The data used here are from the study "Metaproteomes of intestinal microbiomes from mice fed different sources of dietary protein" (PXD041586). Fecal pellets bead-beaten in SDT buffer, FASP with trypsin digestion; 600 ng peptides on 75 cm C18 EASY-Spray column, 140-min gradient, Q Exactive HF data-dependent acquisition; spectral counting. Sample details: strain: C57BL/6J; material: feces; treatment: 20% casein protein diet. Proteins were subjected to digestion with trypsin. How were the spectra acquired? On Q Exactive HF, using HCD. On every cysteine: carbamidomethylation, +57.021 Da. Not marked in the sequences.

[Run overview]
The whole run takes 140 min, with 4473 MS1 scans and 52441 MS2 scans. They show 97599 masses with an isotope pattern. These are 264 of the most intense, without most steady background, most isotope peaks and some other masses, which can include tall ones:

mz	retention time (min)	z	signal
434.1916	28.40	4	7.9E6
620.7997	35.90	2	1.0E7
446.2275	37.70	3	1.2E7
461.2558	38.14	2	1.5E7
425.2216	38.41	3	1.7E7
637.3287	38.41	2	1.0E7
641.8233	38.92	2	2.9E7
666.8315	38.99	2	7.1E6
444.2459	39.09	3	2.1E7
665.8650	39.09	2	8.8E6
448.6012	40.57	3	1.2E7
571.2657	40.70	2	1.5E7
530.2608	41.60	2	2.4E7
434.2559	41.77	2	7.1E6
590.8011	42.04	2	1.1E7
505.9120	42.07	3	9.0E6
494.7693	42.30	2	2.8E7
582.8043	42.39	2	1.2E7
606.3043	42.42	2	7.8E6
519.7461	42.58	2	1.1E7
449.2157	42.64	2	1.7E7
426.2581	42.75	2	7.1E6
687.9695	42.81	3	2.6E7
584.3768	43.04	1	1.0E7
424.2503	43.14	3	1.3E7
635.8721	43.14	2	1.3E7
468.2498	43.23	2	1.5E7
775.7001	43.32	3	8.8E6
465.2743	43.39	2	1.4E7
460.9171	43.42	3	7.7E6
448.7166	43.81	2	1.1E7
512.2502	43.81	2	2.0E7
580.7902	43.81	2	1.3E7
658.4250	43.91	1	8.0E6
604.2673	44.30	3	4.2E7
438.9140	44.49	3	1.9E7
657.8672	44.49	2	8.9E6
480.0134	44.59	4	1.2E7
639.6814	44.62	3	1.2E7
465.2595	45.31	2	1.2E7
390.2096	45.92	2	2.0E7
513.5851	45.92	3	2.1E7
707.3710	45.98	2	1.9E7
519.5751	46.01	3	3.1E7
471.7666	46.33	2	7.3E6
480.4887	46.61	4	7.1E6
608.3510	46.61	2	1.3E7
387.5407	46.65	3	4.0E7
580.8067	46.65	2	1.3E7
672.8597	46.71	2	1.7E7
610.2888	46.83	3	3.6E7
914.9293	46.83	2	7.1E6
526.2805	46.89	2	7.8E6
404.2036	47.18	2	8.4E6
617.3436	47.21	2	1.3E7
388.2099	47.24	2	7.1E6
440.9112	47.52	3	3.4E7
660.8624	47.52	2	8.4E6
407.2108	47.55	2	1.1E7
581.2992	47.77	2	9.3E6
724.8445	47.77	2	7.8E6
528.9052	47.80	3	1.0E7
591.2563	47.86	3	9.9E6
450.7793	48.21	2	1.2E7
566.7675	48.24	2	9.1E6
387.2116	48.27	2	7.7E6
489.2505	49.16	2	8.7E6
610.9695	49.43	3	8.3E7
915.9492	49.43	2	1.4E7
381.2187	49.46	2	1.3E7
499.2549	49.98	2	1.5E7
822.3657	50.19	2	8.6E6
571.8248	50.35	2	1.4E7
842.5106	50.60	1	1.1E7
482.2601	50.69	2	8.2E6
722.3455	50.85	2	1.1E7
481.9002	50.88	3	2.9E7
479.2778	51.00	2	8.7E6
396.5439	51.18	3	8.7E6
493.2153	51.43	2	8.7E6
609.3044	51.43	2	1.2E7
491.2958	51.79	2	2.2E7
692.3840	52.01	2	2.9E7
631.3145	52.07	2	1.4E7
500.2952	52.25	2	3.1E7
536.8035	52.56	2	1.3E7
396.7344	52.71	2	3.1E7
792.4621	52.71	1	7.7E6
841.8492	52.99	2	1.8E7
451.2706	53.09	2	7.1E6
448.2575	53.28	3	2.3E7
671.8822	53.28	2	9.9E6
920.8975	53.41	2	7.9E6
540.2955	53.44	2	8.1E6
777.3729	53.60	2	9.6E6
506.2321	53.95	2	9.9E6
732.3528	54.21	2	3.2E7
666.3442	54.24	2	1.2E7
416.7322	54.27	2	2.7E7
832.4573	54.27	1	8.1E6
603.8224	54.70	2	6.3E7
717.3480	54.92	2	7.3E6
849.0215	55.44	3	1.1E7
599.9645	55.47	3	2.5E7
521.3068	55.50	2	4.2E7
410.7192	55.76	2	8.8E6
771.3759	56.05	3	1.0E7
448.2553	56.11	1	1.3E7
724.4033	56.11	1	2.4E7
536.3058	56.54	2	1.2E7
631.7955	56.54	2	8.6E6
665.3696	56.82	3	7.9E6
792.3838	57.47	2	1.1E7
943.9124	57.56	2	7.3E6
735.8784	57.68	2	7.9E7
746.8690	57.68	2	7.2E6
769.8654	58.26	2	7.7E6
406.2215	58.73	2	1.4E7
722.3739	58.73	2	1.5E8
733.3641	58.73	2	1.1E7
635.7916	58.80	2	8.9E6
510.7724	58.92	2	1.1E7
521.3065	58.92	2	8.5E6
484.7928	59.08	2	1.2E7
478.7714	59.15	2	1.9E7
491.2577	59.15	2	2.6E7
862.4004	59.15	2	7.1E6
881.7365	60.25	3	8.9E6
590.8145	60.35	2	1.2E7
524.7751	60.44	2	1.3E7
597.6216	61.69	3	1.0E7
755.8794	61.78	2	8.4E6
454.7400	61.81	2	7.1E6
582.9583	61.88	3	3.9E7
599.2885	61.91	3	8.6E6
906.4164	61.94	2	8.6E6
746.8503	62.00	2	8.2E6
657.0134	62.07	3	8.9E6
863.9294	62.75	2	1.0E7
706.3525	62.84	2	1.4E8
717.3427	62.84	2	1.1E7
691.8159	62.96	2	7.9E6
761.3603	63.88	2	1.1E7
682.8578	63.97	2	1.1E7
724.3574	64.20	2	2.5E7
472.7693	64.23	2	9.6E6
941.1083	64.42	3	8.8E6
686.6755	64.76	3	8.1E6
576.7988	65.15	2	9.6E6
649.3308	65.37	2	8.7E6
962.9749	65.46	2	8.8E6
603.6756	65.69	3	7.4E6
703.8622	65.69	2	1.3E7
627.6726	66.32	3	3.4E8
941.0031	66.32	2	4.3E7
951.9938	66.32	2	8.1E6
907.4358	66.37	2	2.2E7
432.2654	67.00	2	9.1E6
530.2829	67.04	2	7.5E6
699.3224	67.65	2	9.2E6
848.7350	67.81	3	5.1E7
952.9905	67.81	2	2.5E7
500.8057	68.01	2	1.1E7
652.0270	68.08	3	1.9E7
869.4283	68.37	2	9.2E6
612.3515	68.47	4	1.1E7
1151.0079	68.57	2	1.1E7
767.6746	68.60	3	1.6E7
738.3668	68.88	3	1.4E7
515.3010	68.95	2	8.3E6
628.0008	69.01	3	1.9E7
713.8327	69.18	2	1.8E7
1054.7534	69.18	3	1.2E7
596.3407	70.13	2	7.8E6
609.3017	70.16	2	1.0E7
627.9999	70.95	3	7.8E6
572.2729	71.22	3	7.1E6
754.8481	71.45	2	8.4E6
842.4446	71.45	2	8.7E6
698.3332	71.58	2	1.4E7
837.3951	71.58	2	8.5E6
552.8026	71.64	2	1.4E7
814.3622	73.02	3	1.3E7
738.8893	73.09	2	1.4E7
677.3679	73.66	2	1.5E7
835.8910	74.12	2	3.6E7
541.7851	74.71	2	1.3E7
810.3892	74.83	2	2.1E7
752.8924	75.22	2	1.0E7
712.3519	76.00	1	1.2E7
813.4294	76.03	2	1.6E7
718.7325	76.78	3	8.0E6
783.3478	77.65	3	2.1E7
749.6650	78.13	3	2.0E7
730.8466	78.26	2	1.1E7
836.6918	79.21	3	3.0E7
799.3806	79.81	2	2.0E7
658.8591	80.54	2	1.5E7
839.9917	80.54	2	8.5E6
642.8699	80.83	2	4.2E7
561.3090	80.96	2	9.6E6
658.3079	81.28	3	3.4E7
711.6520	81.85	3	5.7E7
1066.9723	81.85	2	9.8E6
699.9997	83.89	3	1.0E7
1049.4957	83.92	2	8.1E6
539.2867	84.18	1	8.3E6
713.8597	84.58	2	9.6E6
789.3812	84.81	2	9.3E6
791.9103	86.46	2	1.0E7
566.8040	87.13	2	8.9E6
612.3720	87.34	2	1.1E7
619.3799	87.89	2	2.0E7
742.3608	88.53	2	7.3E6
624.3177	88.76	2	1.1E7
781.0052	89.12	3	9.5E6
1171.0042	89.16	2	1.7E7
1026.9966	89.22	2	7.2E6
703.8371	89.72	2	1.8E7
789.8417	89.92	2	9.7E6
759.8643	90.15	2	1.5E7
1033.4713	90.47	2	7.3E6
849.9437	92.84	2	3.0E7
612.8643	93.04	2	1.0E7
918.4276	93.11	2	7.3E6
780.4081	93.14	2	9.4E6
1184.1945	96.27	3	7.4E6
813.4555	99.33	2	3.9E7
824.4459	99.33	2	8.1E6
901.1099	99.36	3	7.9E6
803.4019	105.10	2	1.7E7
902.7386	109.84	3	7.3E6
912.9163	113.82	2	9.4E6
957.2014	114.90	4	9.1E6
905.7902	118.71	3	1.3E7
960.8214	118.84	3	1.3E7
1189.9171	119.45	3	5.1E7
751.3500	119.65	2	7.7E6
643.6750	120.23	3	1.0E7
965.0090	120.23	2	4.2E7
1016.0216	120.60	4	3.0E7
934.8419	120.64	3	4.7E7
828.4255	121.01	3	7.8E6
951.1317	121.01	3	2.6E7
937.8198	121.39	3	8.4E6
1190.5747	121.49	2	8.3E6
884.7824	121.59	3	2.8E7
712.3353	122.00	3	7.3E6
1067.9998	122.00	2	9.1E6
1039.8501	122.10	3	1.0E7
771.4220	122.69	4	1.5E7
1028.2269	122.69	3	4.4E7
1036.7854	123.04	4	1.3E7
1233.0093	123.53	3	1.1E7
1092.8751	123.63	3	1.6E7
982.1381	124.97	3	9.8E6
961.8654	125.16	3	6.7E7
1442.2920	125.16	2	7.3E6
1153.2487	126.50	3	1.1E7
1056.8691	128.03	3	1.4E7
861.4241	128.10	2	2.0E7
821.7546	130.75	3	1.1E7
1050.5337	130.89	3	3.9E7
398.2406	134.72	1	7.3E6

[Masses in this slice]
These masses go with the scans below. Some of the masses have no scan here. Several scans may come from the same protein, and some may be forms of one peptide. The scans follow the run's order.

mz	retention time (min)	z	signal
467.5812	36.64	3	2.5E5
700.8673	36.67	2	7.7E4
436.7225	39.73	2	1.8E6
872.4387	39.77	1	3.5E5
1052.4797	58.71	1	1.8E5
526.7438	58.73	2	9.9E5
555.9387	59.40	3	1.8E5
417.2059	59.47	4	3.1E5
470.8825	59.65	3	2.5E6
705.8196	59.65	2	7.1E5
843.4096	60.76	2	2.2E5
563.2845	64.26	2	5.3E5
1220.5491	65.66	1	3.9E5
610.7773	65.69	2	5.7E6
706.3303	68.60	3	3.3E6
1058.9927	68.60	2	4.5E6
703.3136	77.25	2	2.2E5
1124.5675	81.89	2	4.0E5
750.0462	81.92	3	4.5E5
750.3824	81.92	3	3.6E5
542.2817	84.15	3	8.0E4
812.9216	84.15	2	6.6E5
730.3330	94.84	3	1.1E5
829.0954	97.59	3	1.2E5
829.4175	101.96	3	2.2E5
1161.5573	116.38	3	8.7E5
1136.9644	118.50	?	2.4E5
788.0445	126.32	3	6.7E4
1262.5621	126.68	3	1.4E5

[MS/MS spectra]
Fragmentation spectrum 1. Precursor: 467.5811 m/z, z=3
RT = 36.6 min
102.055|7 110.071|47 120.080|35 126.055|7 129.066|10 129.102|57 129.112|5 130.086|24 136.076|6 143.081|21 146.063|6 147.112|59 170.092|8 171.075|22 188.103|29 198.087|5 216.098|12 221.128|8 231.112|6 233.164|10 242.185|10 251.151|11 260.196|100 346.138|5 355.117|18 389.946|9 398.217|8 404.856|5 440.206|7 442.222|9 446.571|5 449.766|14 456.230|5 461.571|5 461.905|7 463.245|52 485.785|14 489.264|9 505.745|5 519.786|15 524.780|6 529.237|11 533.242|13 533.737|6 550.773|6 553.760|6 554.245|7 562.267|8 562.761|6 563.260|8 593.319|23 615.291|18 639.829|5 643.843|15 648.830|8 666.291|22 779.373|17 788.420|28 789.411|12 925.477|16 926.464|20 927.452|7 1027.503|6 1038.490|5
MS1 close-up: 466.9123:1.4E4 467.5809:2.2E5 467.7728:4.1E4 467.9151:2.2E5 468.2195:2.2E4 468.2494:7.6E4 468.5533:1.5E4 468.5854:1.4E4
Likeliest peptide: NTFIHGNKNDIK [99%]
From: Angiogenin-1 (ANG1, P10152, Bos taurus)
Fragment annotation: y_1 +K = 147.112 | y_2 +I = 260.196 | y_4 +ND = 489.264 | y_7 +GNK = 788.420 | y_8 +H = 925.477 | y_8++ = 463.245 | y_9++ +I = 519.786 | y_10++ +F = 593.319 | y_11++ +T = 643.843 | b_2 +NT = 216.098 | y_1-H2O = 129.102 | y_1-NH3 = 130.086 | y_2-H2O = 242.185 | b_2-H2O = 198.087 | b_3-NH3 = 346.138 | b_10-H2O++ = 562.267 | b_10-NH3++ = 562.761 | a_2 = 188.103 | precursor-H2O+++ = 461.571 | precursor-NH3+++ = 461.905 | int IH = 251.151 | int FIH = 398.217 | H immonium = 110.071 | F immonium = 120.080 | b_10-NH3++ 13C = 563.260

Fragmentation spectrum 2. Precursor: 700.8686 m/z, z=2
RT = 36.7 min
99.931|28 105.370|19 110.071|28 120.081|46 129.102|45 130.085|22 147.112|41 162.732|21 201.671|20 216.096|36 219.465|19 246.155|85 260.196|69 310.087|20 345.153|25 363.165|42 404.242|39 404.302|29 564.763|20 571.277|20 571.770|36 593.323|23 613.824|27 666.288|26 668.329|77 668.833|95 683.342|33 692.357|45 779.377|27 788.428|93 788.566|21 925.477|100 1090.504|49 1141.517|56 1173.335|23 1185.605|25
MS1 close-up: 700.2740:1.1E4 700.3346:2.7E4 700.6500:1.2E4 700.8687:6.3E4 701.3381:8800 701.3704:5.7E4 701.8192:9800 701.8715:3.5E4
The same neutral mass as scan 1, at another charge and at about the same time. Recurring here: scan 1's b_2, y_1, y_2, y_7, y_8 and y_10++.
Likeliest peptide: NTFIHGNKNDIK [99%]
From: Angiogenin-1 (ANG1, P10152, Bos taurus)
Fragment annotation: y_1 +K = 147.112 | y_2 +I = 260.196 | y_7 = 788.428 | y_8 +H = 925.477 | y_10++ +FI = 593.323 | b_2 +NT = 216.096 | b_3 +F = 363.165 | b_10 = 1141.517 | b_10++ = 571.277 | y_1-H2O = 129.102 | y_1-NH3 = 130.085 | b_3-H2O = 345.153 | precursor-NH3++ = 692.357 | H immonium = 110.071 | F immonium = 120.081

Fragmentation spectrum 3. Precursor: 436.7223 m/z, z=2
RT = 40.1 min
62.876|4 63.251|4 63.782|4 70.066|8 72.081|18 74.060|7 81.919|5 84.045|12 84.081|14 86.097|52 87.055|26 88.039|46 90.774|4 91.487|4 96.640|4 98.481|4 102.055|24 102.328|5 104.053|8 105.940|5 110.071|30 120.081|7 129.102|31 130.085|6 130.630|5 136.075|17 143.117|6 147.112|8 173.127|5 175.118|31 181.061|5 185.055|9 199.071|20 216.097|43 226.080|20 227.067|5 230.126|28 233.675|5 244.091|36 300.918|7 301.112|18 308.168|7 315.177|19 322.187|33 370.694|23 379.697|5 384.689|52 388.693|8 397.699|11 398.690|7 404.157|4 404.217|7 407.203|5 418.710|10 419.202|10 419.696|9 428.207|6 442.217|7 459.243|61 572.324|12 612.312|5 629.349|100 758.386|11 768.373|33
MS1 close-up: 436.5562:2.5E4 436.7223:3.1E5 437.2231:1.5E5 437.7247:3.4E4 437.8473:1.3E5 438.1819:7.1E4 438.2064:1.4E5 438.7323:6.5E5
Likeliest peptide: NEGLHFR [99%]
From: Sucrase-isomaltase, intestinal (Sis, F8VQM5, Mus musculus)
Fragment annotation: y_1 +R = 175.118 | y_2 +F = 322.187 | y_3 +H = 459.243 | y_4 +L = 572.324 | y_5 +G = 629.349 | y_5++ = 315.177 | y_6 +E = 758.386 | y_6++ = 379.697 | b_2 +NE = 244.091 | b_3 +G = 301.112 | y_3-NH3 = 442.217 | y_6-H2O++ = 370.694 | b_2-H2O = 226.080 | b_2-NH3 = 227.067 | a_1 = 87.055 | a_2 = 216.097 | precursor-NH3++ = 428.207 | int GLH = 308.168 | E-H2O immonium = 84.045 | L/I immonium = 86.097 | E immonium = 102.055 | H immonium = 110.071 | F immonium = 120.081

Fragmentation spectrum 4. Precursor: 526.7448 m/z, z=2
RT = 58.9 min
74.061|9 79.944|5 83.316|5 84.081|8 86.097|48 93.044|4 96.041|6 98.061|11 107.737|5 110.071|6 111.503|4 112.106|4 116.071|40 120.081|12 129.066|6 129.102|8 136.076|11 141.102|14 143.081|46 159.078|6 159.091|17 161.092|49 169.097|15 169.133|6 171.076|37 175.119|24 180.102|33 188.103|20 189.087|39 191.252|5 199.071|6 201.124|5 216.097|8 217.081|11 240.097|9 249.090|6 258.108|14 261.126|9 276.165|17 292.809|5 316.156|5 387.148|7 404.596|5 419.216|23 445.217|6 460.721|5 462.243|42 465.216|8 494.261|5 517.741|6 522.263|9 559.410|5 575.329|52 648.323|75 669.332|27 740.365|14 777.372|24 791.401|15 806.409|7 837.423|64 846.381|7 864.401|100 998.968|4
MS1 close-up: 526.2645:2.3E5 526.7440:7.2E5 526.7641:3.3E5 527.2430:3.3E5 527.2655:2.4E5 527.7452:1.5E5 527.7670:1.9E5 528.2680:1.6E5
Likeliest peptide: STSEWWTR [99%]
From: Sucrase-isomaltase, intestinal (Sis, F8VQM5, Mus musculus)
Fragment annotation: y_1 +R = 175.119 | y_2 +T = 276.165 | y_3 +W = 462.243 | y_4 +W = 648.323 | y_5 +E = 777.372 | y_6 +S = 864.401 | b_2 +ST = 189.087 | y_3-NH3 = 445.217 | y_4-NH3++ = 316.156 | y_6-H2O = 846.381 | b_2-H2O = 171.076 | b_3-H2O = 258.108 | b_4-H2O = 387.148 | a_2 = 161.092 | precursor-H2O++ = 517.741 | int SE-H2O = 199.071 | int SE = 217.081 | T immonium = 74.061 | W immonium = 159.091

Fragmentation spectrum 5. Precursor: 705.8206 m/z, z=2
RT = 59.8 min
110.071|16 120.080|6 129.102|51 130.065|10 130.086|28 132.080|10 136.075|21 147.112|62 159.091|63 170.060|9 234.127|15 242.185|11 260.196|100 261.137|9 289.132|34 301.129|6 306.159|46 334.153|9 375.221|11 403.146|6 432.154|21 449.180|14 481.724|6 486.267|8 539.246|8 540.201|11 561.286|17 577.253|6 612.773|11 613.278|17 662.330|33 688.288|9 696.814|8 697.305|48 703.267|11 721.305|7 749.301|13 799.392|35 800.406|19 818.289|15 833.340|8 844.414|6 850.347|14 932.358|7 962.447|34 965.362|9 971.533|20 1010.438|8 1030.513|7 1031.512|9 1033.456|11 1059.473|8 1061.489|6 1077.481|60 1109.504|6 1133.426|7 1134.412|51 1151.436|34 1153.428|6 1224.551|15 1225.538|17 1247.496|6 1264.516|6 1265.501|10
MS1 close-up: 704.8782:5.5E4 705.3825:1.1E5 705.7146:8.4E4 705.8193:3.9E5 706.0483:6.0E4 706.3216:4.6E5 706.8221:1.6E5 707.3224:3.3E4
Likeliest peptide: WFDYHTGEDIK [99%]
From: Sucrase-isomaltase, intestinal (Sis, F8VQM5, Mus musculus)
Fragment annotation: y_1 +K = 147.112 | y_2 +I = 260.196 | y_3 +D = 375.221 | y_5 +GE = 561.286 | y_6 +T = 662.330 | y_7 +H = 799.392 | y_8 +Y = 962.447 | y_8++ = 481.724 | y_9 +D = 1077.481 | y_9++ = 539.246 | y_10 +F = 1224.551 | y_10++ = 612.773 | b_2 +WF = 334.153 | b_3 +D = 449.180 | b_5 +YH = 749.301 | b_6 +T = 850.347 | b_9 +GED = 1151.436 | b_10 +I = 1264.516 | y_1-H2O = 129.102 | y_1-NH3 = 130.086 | y_2-H2O = 242.185 | y_9-H2O = 1059.473 | b_9-H2O = 1133.426 | a_2 = 306.159 | a_5 = 721.305 | precursor-H2O++ = 696.814 | precursor-NH3++ = 697.305 | int YH = 301.129 | int TGED = 403.146 | H immonium = 110.071 | F immonium = 120.080 | Y immonium = 136.075 | W immonium = 159.091 | y_10++ 13C = 613.278

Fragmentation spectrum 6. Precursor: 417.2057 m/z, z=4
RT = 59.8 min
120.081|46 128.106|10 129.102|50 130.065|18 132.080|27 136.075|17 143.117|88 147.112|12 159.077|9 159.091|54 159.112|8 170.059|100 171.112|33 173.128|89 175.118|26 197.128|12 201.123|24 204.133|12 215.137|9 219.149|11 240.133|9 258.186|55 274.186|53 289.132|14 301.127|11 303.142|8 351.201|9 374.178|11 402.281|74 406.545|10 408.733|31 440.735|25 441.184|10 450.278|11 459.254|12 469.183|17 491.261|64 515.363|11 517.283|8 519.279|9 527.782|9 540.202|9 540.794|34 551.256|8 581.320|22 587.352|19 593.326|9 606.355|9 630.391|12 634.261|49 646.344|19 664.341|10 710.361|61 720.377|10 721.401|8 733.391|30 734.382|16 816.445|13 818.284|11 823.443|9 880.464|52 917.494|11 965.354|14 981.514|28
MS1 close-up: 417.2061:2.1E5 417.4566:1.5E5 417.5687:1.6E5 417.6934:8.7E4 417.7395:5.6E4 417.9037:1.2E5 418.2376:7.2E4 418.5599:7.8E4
Against scan 5, this peptide measures about 255.17 Da heavier. Shifted by that mass: that scan's y_1 to 402.281 (y_3 here), y_2 to 515.363 (y_4 here), y_3 to 630.391 (y_5 here), y_5 to 816.445 (y_7 here), y_6 to 917.494 (y_8 here).
Likeliest peptide: WFDYHTGEDIKVR [99%]
From: Sucrase-isomaltase, intestinal (Sis, F8VQM5, Mus musculus)
Fragment annotation: y_1 +R = 175.118 | y_2 +V = 274.186 | y_3 +K = 402.281 | y_4 +I = 515.363 | y_4++ = 258.186 | y_5 +D = 630.391 | y_7 +GE = 816.445 | y_7++ = 408.733 | y_8 +T = 917.494 | y_8++ = 459.254 | y_9++ +H = 527.782 | y_10+++ +Y = 406.545 | F immonium = 120.081 | Y immonium = 136.075 | W immonium = 159.091

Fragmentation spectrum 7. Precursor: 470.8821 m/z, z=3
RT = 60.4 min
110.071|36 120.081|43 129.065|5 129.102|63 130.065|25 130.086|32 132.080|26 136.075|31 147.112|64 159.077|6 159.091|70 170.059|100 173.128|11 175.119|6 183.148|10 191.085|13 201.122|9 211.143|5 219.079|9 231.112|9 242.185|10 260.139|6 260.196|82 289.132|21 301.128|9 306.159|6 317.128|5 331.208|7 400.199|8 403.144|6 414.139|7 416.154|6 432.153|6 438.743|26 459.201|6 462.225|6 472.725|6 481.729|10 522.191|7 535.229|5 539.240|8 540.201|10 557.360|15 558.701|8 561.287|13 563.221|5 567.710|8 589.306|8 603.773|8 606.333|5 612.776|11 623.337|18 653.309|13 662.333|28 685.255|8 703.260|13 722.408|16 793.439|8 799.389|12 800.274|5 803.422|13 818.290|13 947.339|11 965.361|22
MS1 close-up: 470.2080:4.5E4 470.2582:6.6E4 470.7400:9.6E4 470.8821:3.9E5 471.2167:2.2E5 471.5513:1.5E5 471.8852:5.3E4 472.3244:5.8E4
The same neutral mass as scan 5, in a different charge state. Recurring here: scan 5's y_1, y_2, y_5, y_6, y_7, y_8++, y_9++ and y_10++.
Likeliest peptide: WFDYHTGEDIK [99%]
From: Sucrase-isomaltase, intestinal (Sis, F8VQM5, Mus musculus)
Fragment annotation: y_1 +K = 147.112 | y_2 +I = 260.196 | y_5 +GED = 561.287 | y_6 +T = 662.333 | y_7 +H = 799.389 | y_7++ = 400.199 | y_8++ +Y = 481.729 | y_9++ +D = 539.240 | y_10++ +F = 612.776 | y_1-H2O = 129.102 | y_1-NH3 = 130.086 | y_2-H2O = 242.185 | y_8-H2O++ = 472.725 | y_10-H2O++ = 603.773 | a_2 = 306.159 | int TG = 159.077 | int YH = 301.128 | int TGED = 403.144 | int DYH = 416.154 | int FDYH = 563.221 | H immonium = 110.071 | F immonium = 120.081 | Y immonium = 136.075 | W immonium = 159.091

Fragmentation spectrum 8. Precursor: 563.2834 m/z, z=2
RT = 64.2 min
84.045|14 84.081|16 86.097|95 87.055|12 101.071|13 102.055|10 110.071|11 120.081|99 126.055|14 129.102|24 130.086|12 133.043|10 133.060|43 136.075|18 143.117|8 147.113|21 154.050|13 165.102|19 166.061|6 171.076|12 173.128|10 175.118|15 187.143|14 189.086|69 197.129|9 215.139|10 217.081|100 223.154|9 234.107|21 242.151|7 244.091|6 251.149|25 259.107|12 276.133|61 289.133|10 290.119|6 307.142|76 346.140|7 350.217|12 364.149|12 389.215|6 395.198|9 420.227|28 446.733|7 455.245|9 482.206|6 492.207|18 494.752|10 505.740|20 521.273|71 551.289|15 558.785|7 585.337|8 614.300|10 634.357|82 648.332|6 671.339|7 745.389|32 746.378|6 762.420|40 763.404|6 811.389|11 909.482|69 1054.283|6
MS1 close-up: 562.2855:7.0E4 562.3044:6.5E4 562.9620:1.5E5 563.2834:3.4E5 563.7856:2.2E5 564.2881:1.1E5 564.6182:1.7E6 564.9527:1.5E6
Likeliest peptide: SEFQITICK [99%]
From: Angiogenin-1 (ANG1, P10152, Bos taurus)
Fragment annotation: y_1 +K = 147.113 | y_2 +C = 307.142 | y_3 +I = 420.227 | y_4 +T = 521.273 | y_5 +I = 634.357 | y_6 +Q = 762.420 | y_7 +F = 909.482 | y_7++ = 455.245 | b_2 +SE = 217.081 | b_3 +F = 364.149 | b_4 +Q = 492.207 | y_1-H2O = 129.102 | y_1-NH3 = 130.086 | y_2-H2O = 289.133 | y_2-NH3 = 290.119 | y_6-NH3 = 745.389 | y_7-NH3++ = 446.733 | b_3-H2O = 346.140 | a_2 = 189.086 | int IT-CO = 187.143 | int IT-H2O = 197.129 | int IT = 215.139 | int QI = 242.151 | int FQ = 276.133 | int FQI = 389.215 | E-H2O immonium = 84.045 | K-NH3 immonium = 84.081 | L/I immonium = 86.097 | Q immonium = 101.071 | E immonium = 102.055 | F immonium = 120.081 | C(cam) immonium = 133.043

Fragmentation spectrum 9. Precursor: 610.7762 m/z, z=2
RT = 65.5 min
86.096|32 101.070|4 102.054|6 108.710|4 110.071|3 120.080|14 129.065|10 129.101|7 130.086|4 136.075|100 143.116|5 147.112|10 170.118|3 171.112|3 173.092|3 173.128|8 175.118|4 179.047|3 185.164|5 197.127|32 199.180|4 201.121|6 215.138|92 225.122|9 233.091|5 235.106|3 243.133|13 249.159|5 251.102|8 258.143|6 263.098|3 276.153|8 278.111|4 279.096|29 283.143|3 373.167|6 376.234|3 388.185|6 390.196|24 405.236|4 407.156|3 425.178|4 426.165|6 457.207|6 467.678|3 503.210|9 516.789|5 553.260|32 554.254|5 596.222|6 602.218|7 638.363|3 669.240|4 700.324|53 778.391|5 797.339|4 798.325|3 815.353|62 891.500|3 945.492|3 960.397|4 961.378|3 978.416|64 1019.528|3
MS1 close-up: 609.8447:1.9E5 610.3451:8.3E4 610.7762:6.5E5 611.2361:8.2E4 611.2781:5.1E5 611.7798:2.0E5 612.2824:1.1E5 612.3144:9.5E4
Likeliest peptide: EIYDFYNEK [99%]
From: Sucrase-isomaltase, intestinal (Sis, F8VQM5, Mus musculus)
Fragment annotation: y_1 +K = 147.112 | y_2 +E = 276.153 | y_3 +N = 390.196 | y_4 +Y = 553.260 | y_5 +F = 700.324 | y_6 +D = 815.353 | y_7 +Y = 978.416 | b_2 +EI = 243.133 | y_1-H2O = 129.101 | y_1-NH3 = 130.086 | y_2-H2O = 258.143 | y_3-NH3 = 373.167 | y_6-H2O = 797.339 | y_6-NH3 = 798.325 | y_7-H2O = 960.397 | b_2-H2O = 225.122 | b_3-H2O = 388.185 | b_4-H2O = 503.210 | a_1 = 102.054 | a_2 = 215.138 | int YD-CO = 251.102 | int YN = 278.111 | int YD = 279.096 | int YNE = 407.156 | int FYN = 425.178 | int YDF = 426.165 | L/I immonium = 86.096 | F immonium = 120.080 | Y immonium = 136.075

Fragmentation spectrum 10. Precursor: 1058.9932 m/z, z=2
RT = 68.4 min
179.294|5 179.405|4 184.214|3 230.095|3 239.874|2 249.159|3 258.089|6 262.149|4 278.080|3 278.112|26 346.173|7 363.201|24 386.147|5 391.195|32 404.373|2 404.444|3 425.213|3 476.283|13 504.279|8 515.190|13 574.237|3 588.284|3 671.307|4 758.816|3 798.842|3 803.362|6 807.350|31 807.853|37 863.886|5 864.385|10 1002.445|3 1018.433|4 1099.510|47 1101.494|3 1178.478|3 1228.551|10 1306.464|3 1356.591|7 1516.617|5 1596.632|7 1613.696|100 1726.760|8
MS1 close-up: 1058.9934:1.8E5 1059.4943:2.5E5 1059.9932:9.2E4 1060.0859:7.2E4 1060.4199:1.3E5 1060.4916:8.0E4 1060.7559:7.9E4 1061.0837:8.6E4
Likeliest peptide: GGYILPCQEPAQNTYYSR [99%]
From: Sucrase-isomaltase, intestinal (Sis, F8VQM5, Mus musculus)
Fragment annotation: y_2 +SR = 262.149 | y_3 +Y = 425.213 | y_6 +NTY = 803.362 | y_9 +PAQ = 1099.510 | y_10 +E = 1228.551 | y_12++ +CQ = 758.816 | y_13 +P = 1613.696 | y_13++ = 807.350 | y_14 +L = 1726.760 | y_14++ = 863.886 | b_3 +GGY = 278.112 | b_4 +I = 391.195 | b_5 +L = 504.279 | y_5-H2O = 671.307 | y_13-NH3++ = 798.842 | a_4 = 363.201 | a_5 = 476.283 | int PC-CO = 230.095 | int PC = 258.089 | int PCQ = 386.147 | int PCQE = 515.190 | y_13++ 13C = 807.853 | y_14++ 13C = 864.385

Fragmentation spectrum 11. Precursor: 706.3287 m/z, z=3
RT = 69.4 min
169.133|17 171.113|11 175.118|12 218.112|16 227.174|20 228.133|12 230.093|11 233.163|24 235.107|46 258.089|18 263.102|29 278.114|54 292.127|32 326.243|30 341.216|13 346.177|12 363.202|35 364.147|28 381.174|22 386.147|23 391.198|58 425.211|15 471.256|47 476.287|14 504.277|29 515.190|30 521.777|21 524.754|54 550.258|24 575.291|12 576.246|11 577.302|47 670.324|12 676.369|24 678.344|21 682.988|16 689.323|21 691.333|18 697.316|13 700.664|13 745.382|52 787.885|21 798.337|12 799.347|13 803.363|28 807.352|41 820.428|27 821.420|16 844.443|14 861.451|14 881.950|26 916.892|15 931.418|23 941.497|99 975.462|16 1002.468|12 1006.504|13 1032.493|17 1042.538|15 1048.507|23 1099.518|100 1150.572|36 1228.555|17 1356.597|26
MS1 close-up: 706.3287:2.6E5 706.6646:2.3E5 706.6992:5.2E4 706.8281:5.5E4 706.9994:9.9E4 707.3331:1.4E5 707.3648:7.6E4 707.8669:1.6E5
Same neutral mass as scan 10, at another charge. The peaks in common include scan 10's b_3, b_4, b_5, y_3, y_6, y_9, y_10 and y_13++.
Likeliest peptide: GGYILPCQEPAQNTYYSR [99%]
From: Sucrase-isomaltase, intestinal (Sis, F8VQM5, Mus musculus)
Fragment annotation: y_1 +R = 175.118 | y_3 +YS = 425.211 | y_5 +TY = 689.323 | y_6 +N = 803.363 | y_7 +Q = 931.418 | y_8 +A = 1002.468 | y_9 +P = 1099.518 | y_9++ = 550.258 | y_10 +E = 1228.555 | y_11 +Q = 1356.597 | y_13++ +PC = 807.352 | b_3 +GGY = 278.114 | b_4 +I = 391.198 | b_5 +L = 504.277 | y_13-H2O++ = 798.337 | a_4 = 363.202 | a_5 = 476.287 | precursor-NH3+++ = 700.664 | int PCQ = 386.147 | int PCQE = 515.190

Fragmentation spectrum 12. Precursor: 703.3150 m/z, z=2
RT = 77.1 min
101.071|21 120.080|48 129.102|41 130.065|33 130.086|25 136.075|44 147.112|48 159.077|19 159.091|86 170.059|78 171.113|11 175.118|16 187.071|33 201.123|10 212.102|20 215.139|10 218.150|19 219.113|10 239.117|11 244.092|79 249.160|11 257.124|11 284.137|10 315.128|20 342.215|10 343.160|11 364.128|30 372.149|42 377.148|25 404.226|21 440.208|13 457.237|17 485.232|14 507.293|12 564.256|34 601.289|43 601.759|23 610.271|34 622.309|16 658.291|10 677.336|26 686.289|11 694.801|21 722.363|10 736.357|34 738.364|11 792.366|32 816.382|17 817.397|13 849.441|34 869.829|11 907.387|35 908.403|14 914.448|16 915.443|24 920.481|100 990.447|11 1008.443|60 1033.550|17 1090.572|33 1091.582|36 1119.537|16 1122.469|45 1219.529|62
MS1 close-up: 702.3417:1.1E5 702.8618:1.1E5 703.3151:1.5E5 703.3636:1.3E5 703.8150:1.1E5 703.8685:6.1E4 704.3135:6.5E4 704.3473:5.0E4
Likeliest peptide: WPNTN(deam)DICWAK [98%]
From: Sucrase-isomaltase, intestinal (Sis, F8VQM5, Mus musculus)
Fragment annotation: y_1 +K = 147.112 | y_2 +A = 218.150 | y_3 +W = 404.226 | y_4 +C = 564.256 | y_5 +I = 677.336 | y_6 +D = 792.366 | y_7 +N(deam) = 907.387 | y_8 +T = 1008.443 | y_9 +N = 1122.469 | y_10 +P = 1219.529 | y_10++ = 610.271 | b_2 +WP = 284.137 | y_1-H2O = 129.102 | y_1-NH3 = 130.086 | y_2-NH3 = 201.123 | y_10-NH3++ = 601.759 | precursor-NH3++ = 694.801 | W immonium = 159.091

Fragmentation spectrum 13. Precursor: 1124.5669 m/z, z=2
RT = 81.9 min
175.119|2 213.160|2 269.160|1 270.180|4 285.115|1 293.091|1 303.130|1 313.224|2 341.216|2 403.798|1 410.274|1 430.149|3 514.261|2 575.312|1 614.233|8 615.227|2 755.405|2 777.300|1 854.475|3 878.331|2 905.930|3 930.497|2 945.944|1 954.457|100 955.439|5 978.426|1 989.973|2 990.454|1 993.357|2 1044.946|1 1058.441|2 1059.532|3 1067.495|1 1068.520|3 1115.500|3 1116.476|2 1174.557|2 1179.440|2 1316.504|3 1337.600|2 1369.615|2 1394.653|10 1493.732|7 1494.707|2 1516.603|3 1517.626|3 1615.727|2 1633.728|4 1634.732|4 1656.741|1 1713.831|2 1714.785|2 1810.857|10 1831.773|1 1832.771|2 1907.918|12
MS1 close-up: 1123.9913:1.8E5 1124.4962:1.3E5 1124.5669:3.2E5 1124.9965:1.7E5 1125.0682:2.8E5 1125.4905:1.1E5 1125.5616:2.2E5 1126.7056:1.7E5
Likeliest peptide: LVGAPPGYVGYEEGGQLSEAVR [90%]
From: Clp R domain-containing protein (CFC21_082870, A0A9R1I897, Triticum aestivum)
Fragment annotation: y_1 +R = 175.119 | y_11 = 1174.557 | y_13 +GY = 1394.653 | y_14 +V = 1493.732 | y_16 +GY = 1713.831 | y_17 +P = 1810.857 | y_17++ = 905.930 | y_18 +P = 1907.918 | y_18++ = 954.457 | y_19++ +A = 989.973 | b_2 +LV = 213.160 | b_3 +G = 270.180 | b_4 +A = 341.216 | b_8 = 755.405 | b_9 +V = 854.475 | y_18-NH3++ = 945.944 | a_4 = 313.224 | int PPGYV = 514.261

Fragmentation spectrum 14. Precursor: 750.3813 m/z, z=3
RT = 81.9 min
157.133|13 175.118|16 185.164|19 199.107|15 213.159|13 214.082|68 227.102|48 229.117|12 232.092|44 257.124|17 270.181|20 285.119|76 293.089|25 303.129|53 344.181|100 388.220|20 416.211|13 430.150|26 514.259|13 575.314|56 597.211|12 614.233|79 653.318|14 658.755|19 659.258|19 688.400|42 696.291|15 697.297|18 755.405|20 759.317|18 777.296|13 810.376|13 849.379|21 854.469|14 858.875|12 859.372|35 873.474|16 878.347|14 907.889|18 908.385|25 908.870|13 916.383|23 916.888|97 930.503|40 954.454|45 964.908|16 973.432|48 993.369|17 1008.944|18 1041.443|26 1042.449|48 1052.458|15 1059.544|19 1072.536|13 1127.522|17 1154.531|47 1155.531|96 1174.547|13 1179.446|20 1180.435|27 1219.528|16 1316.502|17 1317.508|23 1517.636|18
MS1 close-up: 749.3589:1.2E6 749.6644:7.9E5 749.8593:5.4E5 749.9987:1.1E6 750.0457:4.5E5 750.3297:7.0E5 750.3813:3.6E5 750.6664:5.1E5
Likeliest peptide: LVGAPPGYVGYEEGGQLSEAVR at M+1 [80%]
From: Clp R domain-containing protein (CFC21_082870, A0A9R1I897, Triticum aestivum), if the peptide is right
Fragment annotation: y_1 +R = 175.118 | y_18++ = 954.454 | b_2 +LV = 213.159 | b_3 +G = 270.181 | b_8 = 755.405 | b_9 +V = 854.469 | y_10-H2O++ = 514.259 | a_2 = 185.164

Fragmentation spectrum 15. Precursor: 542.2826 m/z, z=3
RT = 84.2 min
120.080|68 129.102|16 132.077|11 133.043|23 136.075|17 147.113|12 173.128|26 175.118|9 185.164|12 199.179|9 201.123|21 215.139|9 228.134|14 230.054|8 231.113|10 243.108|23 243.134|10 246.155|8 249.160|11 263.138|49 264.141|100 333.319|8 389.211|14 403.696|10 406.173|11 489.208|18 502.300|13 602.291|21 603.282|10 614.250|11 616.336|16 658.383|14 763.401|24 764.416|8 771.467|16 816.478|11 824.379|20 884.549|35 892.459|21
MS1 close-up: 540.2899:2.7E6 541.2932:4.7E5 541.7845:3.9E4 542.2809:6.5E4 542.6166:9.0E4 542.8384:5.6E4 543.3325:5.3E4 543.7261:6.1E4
Likeliest peptide: NQYTLIEFNLNQK [99%]
From: Sucrase-isomaltase, intestinal (Sis, F8VQM5, Mus musculus)
Fragment annotation: y_1 +K = 147.113 | y_3 +NQ = 389.211 | y_4 +L = 502.300 | y_5 +N = 616.336 | y_6 +F = 763.401 | y_7 +E = 892.459 | b_2 +NQ = 243.108 | b_3 +Y = 406.173 | y_1-H2O = 129.102 | b_4-H2O = 489.208 | b_5-H2O = 602.291 | b_5-NH3 = 603.282 | F immonium = 120.080 | Y immonium = 136.075

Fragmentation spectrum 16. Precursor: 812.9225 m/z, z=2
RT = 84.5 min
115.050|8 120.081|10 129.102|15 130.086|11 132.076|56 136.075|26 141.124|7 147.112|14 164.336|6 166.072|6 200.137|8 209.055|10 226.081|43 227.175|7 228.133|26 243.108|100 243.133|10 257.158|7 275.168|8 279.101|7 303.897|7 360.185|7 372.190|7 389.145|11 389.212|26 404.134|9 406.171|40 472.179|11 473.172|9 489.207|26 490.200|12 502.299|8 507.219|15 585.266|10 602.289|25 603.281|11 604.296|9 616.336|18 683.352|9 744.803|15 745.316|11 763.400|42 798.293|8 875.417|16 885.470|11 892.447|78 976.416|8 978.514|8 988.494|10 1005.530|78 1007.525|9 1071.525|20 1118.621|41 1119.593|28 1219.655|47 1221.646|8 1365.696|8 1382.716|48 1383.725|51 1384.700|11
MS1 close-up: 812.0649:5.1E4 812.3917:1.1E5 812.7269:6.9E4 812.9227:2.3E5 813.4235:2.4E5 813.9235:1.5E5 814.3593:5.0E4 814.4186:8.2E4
Same neutral mass as scan 15, in a different charge state and at about the same time. The peaks in common include that scan's b_2, b_3, y_1, y_3, y_4, y_5, y_6 and y_7.
Likeliest peptide: NQYTLIEFNLNQK [99%]
From: Sucrase-isomaltase, intestinal (Sis, F8VQM5, Mus musculus)
Fragment annotation: y_1 +K = 147.112 | y_2 +Q = 275.168 | y_3 +N = 389.212 | y_4 +L = 502.299 | y_5 +N = 616.336 | y_6 +F = 763.400 | y_7 +E = 892.447 | y_8 +I = 1005.530 | y_9 +L = 1118.621 | y_10 +T = 1219.655 | y_11 +Y = 1382.716 | b_2 +NQ = 243.108 | b_3 +Y = 406.171 | b_4 +T = 507.219 | y_1-H2O = 129.102 | y_1-NH3 = 130.086 | y_2-H2O = 257.158 | y_3-NH3 = 372.190 | y_7-NH3 = 875.417 | y_8-NH3 = 988.494 | y_11-NH3 = 1365.696 | y_11-NH3++ = 683.352 | b_2-NH3 = 226.081 | b_3-NH3 = 389.145 | b_4-H2O = 489.207 | b_4-NH3 = 490.200 | b_5-H2O = 602.289 | b_5-NH3 = 603.281 | int NL-CO = 200.137 | int LI = 227.175 | int NL = 228.133 | int IE = 243.133 | F immonium = 120.081 | Y immonium = 136.075 | y_11 13C = 1383.725

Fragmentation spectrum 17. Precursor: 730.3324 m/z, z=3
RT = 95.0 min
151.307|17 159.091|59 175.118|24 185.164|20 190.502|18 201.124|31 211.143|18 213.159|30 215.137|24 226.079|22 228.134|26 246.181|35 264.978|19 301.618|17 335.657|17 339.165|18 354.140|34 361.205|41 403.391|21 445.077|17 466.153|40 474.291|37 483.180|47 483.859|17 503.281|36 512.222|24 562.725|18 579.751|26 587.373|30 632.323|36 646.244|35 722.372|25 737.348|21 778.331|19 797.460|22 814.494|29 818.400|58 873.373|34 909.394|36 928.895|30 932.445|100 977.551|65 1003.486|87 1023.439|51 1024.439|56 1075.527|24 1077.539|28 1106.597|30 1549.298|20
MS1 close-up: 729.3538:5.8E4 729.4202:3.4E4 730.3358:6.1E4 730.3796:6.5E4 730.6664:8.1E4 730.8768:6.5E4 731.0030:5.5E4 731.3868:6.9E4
Likeliest peptide: WGGHWLGDNYANWENLEK [90%]
From: Sucrase-isomaltase, intestinal (Sis, F8VQM5, Mus musculus)
Fragment annotation: y_4 = 503.281 | y_5 +E = 632.323 | y_6 +W = 818.400 | y_7 +N = 932.445 | y_8 +A = 1003.486 | b_6 = 737.348 | b_8 +GD = 909.394 | b_9 +N = 1023.439 | b_9++ = 512.222 | W immonium = 159.091 | b_9 13C = 1024.439

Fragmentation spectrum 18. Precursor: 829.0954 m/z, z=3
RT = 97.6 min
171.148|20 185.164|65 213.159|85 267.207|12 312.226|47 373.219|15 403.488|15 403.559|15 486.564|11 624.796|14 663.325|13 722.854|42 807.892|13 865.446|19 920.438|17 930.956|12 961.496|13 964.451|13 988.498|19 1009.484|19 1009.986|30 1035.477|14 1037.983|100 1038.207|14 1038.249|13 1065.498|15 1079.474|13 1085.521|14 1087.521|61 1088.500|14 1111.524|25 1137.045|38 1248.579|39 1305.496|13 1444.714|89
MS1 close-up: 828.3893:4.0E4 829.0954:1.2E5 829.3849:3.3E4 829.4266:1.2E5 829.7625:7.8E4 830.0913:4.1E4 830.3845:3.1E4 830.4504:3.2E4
Likeliest peptide: VIVVGCENGLPVHFDESFITPR [90%]
From: Angiogenin-1 (ANG1, P10152, Bos taurus)
Fragment annotation: y_3 +TPR = 373.219 | y_8 = 964.451 | y_9 +F = 1111.524 | y_10 +H = 1248.579 | y_10++ = 624.796 | y_12 +PV = 1444.714 | y_12++ = 722.854 | y_17++ = 1009.484 | y_18++ +G = 1037.983 | y_19++ +V = 1087.521 | y_20++ +V = 1137.045 | b_2 +VI = 213.159 | b_3 +V = 312.226 | y_16-H2O++ = 920.438 | a_2 = 185.164 | y_17++ 13C = 1009.986

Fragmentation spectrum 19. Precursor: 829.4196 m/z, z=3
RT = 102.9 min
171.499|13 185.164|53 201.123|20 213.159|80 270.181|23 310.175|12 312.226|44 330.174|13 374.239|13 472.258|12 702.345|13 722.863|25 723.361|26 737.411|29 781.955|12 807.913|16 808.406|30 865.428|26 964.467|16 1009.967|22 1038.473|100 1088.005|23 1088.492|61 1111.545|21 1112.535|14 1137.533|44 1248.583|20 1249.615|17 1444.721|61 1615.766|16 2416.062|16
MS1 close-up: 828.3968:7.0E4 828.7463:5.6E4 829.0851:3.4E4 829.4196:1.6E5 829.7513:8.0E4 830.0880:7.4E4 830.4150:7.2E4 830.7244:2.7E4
Compared with scan 18, the neutral mass is about 0.97 Da heavier. The peaks in common include that scan's b_2, b_3, y_8, y_9, y_10, y_12 and y_12++. Moved by the same mass, divided by the ion's charge: that scan's y_17++ to 1009.967, y_18++ to 1038.473, y_19++ to 1088.005, y_20++ to 1137.533.
Likeliest peptide: VIVVGCEN(deam)GLPVHFDESFITPR [85%]
From: Angiogenin-1 (ANG1, P10152, Bos taurus)
Fragment annotation: y_8 = 964.467 | y_9 +F = 1111.545 | y_10 +H = 1248.583 | y_12 +PV = 1444.721 | y_12++ = 722.863 | y_14++ +GL = 807.913 | y_15++ +N(deam) = 865.428 | y_17++ +CE = 1009.967 | y_18++ +G = 1038.473 | y_19++ +V = 1088.005 | y_20++ +V = 1137.533 | b_2 +VI = 213.159 | b_3 +V = 312.226 | a_2 = 185.164 | y_12++ 13C = 723.361

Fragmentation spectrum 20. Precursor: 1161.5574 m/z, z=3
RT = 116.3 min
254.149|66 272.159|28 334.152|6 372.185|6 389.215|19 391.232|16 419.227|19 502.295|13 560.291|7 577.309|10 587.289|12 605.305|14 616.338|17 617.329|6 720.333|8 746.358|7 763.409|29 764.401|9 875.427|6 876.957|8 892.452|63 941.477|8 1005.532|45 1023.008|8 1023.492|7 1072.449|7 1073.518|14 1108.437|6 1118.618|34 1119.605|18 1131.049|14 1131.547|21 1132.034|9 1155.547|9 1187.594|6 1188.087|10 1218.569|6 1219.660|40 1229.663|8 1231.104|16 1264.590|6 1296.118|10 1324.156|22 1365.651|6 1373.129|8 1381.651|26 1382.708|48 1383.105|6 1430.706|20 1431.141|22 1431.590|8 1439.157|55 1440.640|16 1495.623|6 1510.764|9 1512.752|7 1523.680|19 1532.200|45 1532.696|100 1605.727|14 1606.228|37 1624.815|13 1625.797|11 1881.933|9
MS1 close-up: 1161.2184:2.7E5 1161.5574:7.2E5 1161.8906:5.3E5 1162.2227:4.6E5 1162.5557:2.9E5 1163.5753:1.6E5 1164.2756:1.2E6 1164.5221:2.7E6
Likeliest peptide: GTLFWDDGESIDTYEKNQYTLIEFNLNQK at M+1 [99%]
From: Sucrase-isomaltase, intestinal (Sis, F8VQM5, Mus musculus)
Fragment annotation: y_3 +NQK = 389.215 | y_4 +L = 502.295 | y_5 +N = 616.338 | y_6 +F = 763.409 | y_7 +E = 892.452 | y_8 +I = 1005.532 | y_9 +L = 1118.618 | y_10 +T = 1219.660 | y_11 +Y = 1382.708 | y_12 +Q = 1510.764 | y_13 +N = 1624.815 | y_14++ +K = 876.957 | y_15 +E = 1881.933 | y_15++ = 941.477 | y_16++ +Y = 1023.008 | y_17++ +T = 1073.518 | y_18++ +D = 1131.049 | y_19++ +I = 1187.594 | y_20++ +S = 1231.104 | y_22++ +GE = 1324.156 | y_23++ +D = 1381.651 | y_24++ +D = 1439.157 | y_25++ +W = 1532.200 | y_26++ +F = 1605.727 | b_3 +GTL = 272.159 | b_4 +F = 419.227 | b_5 +W = 605.305 | b_6 +D = 720.333 | b_10 = 1108.437 | y_3-NH3 = 372.185 | y_7-NH3 = 875.427 | y_23-NH3++ = 1373.129 | y_25-NH3++ = 1523.680 | b_3-H2O = 254.149 | b_5-H2O = 587.289 | a_4 = 391.232 | a_5 = 577.309 | precursor-NH3+++ = 1155.547 | int FW = 334.152 | y_18++ 13C = 1131.547 | y_19++ 13C = 1188.087 | y_25++ 13C = 1532.696 | y_26++ 13C = 1606.228

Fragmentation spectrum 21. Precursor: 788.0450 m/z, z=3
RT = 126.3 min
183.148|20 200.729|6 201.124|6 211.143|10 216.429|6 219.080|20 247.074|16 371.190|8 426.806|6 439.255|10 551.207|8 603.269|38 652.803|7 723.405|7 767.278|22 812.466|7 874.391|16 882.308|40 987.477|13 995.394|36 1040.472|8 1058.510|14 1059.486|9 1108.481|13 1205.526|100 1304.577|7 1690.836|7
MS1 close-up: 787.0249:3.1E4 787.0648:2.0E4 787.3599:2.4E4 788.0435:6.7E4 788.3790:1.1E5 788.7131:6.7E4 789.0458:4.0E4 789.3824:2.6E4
Likeliest peptide: DMASVLQELAVPLLDSEDCEK [99%]
From: Serine protease 30 (Prss30, Q9QYZ9, Mus musculus)
Fragment annotation: y_4 = 551.207 | y_6 +SE = 767.278 | y_7 +D = 882.308 | y_8 +L = 995.394 | y_9 +L = 1108.481 | y_10 +P = 1205.526 | y_10++ = 603.269 | y_11++ +V = 652.803 | b_2 +DM = 247.074 | b_8 = 874.391 | b_9 +L = 987.477 | b_10 +A = 1058.510 | a_2 = 219.080 | int PL-CO = 183.148 | int PL = 211.143 | int LQE = 371.190 | int PLLD = 439.255

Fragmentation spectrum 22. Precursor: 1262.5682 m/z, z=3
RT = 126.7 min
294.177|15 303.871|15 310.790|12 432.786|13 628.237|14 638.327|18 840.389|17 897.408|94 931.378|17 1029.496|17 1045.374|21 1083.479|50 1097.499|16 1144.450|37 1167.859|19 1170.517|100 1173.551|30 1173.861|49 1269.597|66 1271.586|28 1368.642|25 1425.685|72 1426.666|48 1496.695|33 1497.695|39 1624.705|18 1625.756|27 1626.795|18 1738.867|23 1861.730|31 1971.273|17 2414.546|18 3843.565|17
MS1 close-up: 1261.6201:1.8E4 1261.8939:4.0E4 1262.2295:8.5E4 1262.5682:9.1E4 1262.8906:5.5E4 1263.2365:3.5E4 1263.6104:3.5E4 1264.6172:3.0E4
Likeliest peptide: DACN(deam)GDSGGPLVCDINDVWIQAGVVSWGSDCALFK at M+2 [90%]
From: Serine protease 32 (Prss32, E9Q409, Mus musculus)
Fragment annotation: y_2 +FK = 294.177 | y_5 +CAL = 638.327 | y_7 +SD = 840.389 | y_8 +G = 897.408 | y_9 +W = 1083.479 | y_10 +S = 1170.517 | y_11 +V = 1269.597 | y_12 +V = 1368.642 | y_13 +G = 1425.685 | y_14 +A = 1496.695 | y_25++ = 1426.666 | b_11 = 1045.374 | b_12 +V = 1144.450 | y_14 13C = 1497.695

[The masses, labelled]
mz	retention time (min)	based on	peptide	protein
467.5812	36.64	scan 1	NTFIHGNKNDIK	ANG1
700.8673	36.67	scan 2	NTFIHGNKNDIK	ANG1
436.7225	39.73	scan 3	NEGLHFR	Sis
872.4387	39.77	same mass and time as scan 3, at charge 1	NEGLHFR	Sis
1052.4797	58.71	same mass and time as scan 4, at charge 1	STSEWWTR	Sis
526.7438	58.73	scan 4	STSEWWTR	Sis
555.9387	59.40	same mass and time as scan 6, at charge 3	WFDYHTGEDIKVR	Sis
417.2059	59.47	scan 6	WFDYHTGEDIKVR	Sis
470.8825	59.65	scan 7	WFDYHTGEDIK	Sis
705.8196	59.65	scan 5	WFDYHTGEDIK	Sis
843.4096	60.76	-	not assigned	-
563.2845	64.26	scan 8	SEFQITICK	ANG1
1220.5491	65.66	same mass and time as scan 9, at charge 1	EIYDFYNEK	Sis
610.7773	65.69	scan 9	EIYDFYNEK	Sis
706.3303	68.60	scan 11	GGYILPCQEPAQNTYYSR	Sis
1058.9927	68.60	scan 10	GGYILPCQEPAQNTYYSR	Sis
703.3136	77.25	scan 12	WPNTN(deam)DICWAK	Sis
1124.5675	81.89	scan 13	LVGAPPGYVGYEEGGQLSEAVR	Clp R domain-containing protein (A0A9R1I897)
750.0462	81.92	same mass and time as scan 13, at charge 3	LVGAPPGYVGYEEGGQLSEAVR	Clp R domain-containing protein (A0A9R1I897)
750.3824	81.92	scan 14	LVGAPPGYVGYEEGGQLSEAVR at M+1 (uncertain)	Clp R domain-containing protein (A0A9R1I897), if the peptide is right
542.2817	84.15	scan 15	NQYTLIEFNLNQK	Sis
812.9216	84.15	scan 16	NQYTLIEFNLNQK	Sis
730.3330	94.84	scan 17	WGGHWLGDNYANWENLEK	Sis
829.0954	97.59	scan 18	VIVVGCENGLPVHFDESFITPR	ANG1
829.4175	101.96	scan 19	VIVVGCEN(deam)GLPVHFDESFITPR	ANG1
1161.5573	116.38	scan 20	GTLFWDDGESIDTYEKNQYTLIEFNLNQK at M+1	Sis
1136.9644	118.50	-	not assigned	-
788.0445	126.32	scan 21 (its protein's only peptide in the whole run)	DMASVLQELAVPLLDSEDCEK	Prss30 (rests on one peptide)
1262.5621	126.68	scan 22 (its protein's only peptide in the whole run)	DACN(deam)GDSGGPLVCDINDVWIQAGVVSWGSDCALFK at M+2	Prss32 (rests on one peptide)

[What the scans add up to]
- Scans 1, 2, 8, 18 and 19: 3 peptides of Angiogenin-1 (ANG1, P10152, Bos taurus). These scans cover residues 67-78, 98-106 and 126-147 of its 148 residues.
- Scans 3, 4, 5, 6, 7, 9, 10, 11, 12, 15, 16, 17 and 20: 10 peptides of Sucrase-isomaltase, intestinal (Sis, F8VQM5, Mus musculus). These scans cover residues 1314-1324, 1360-1376, 1419-1425, 1484-1501, 1647-1659, 1678-1695 and 1713-1741 of its 1818 residues.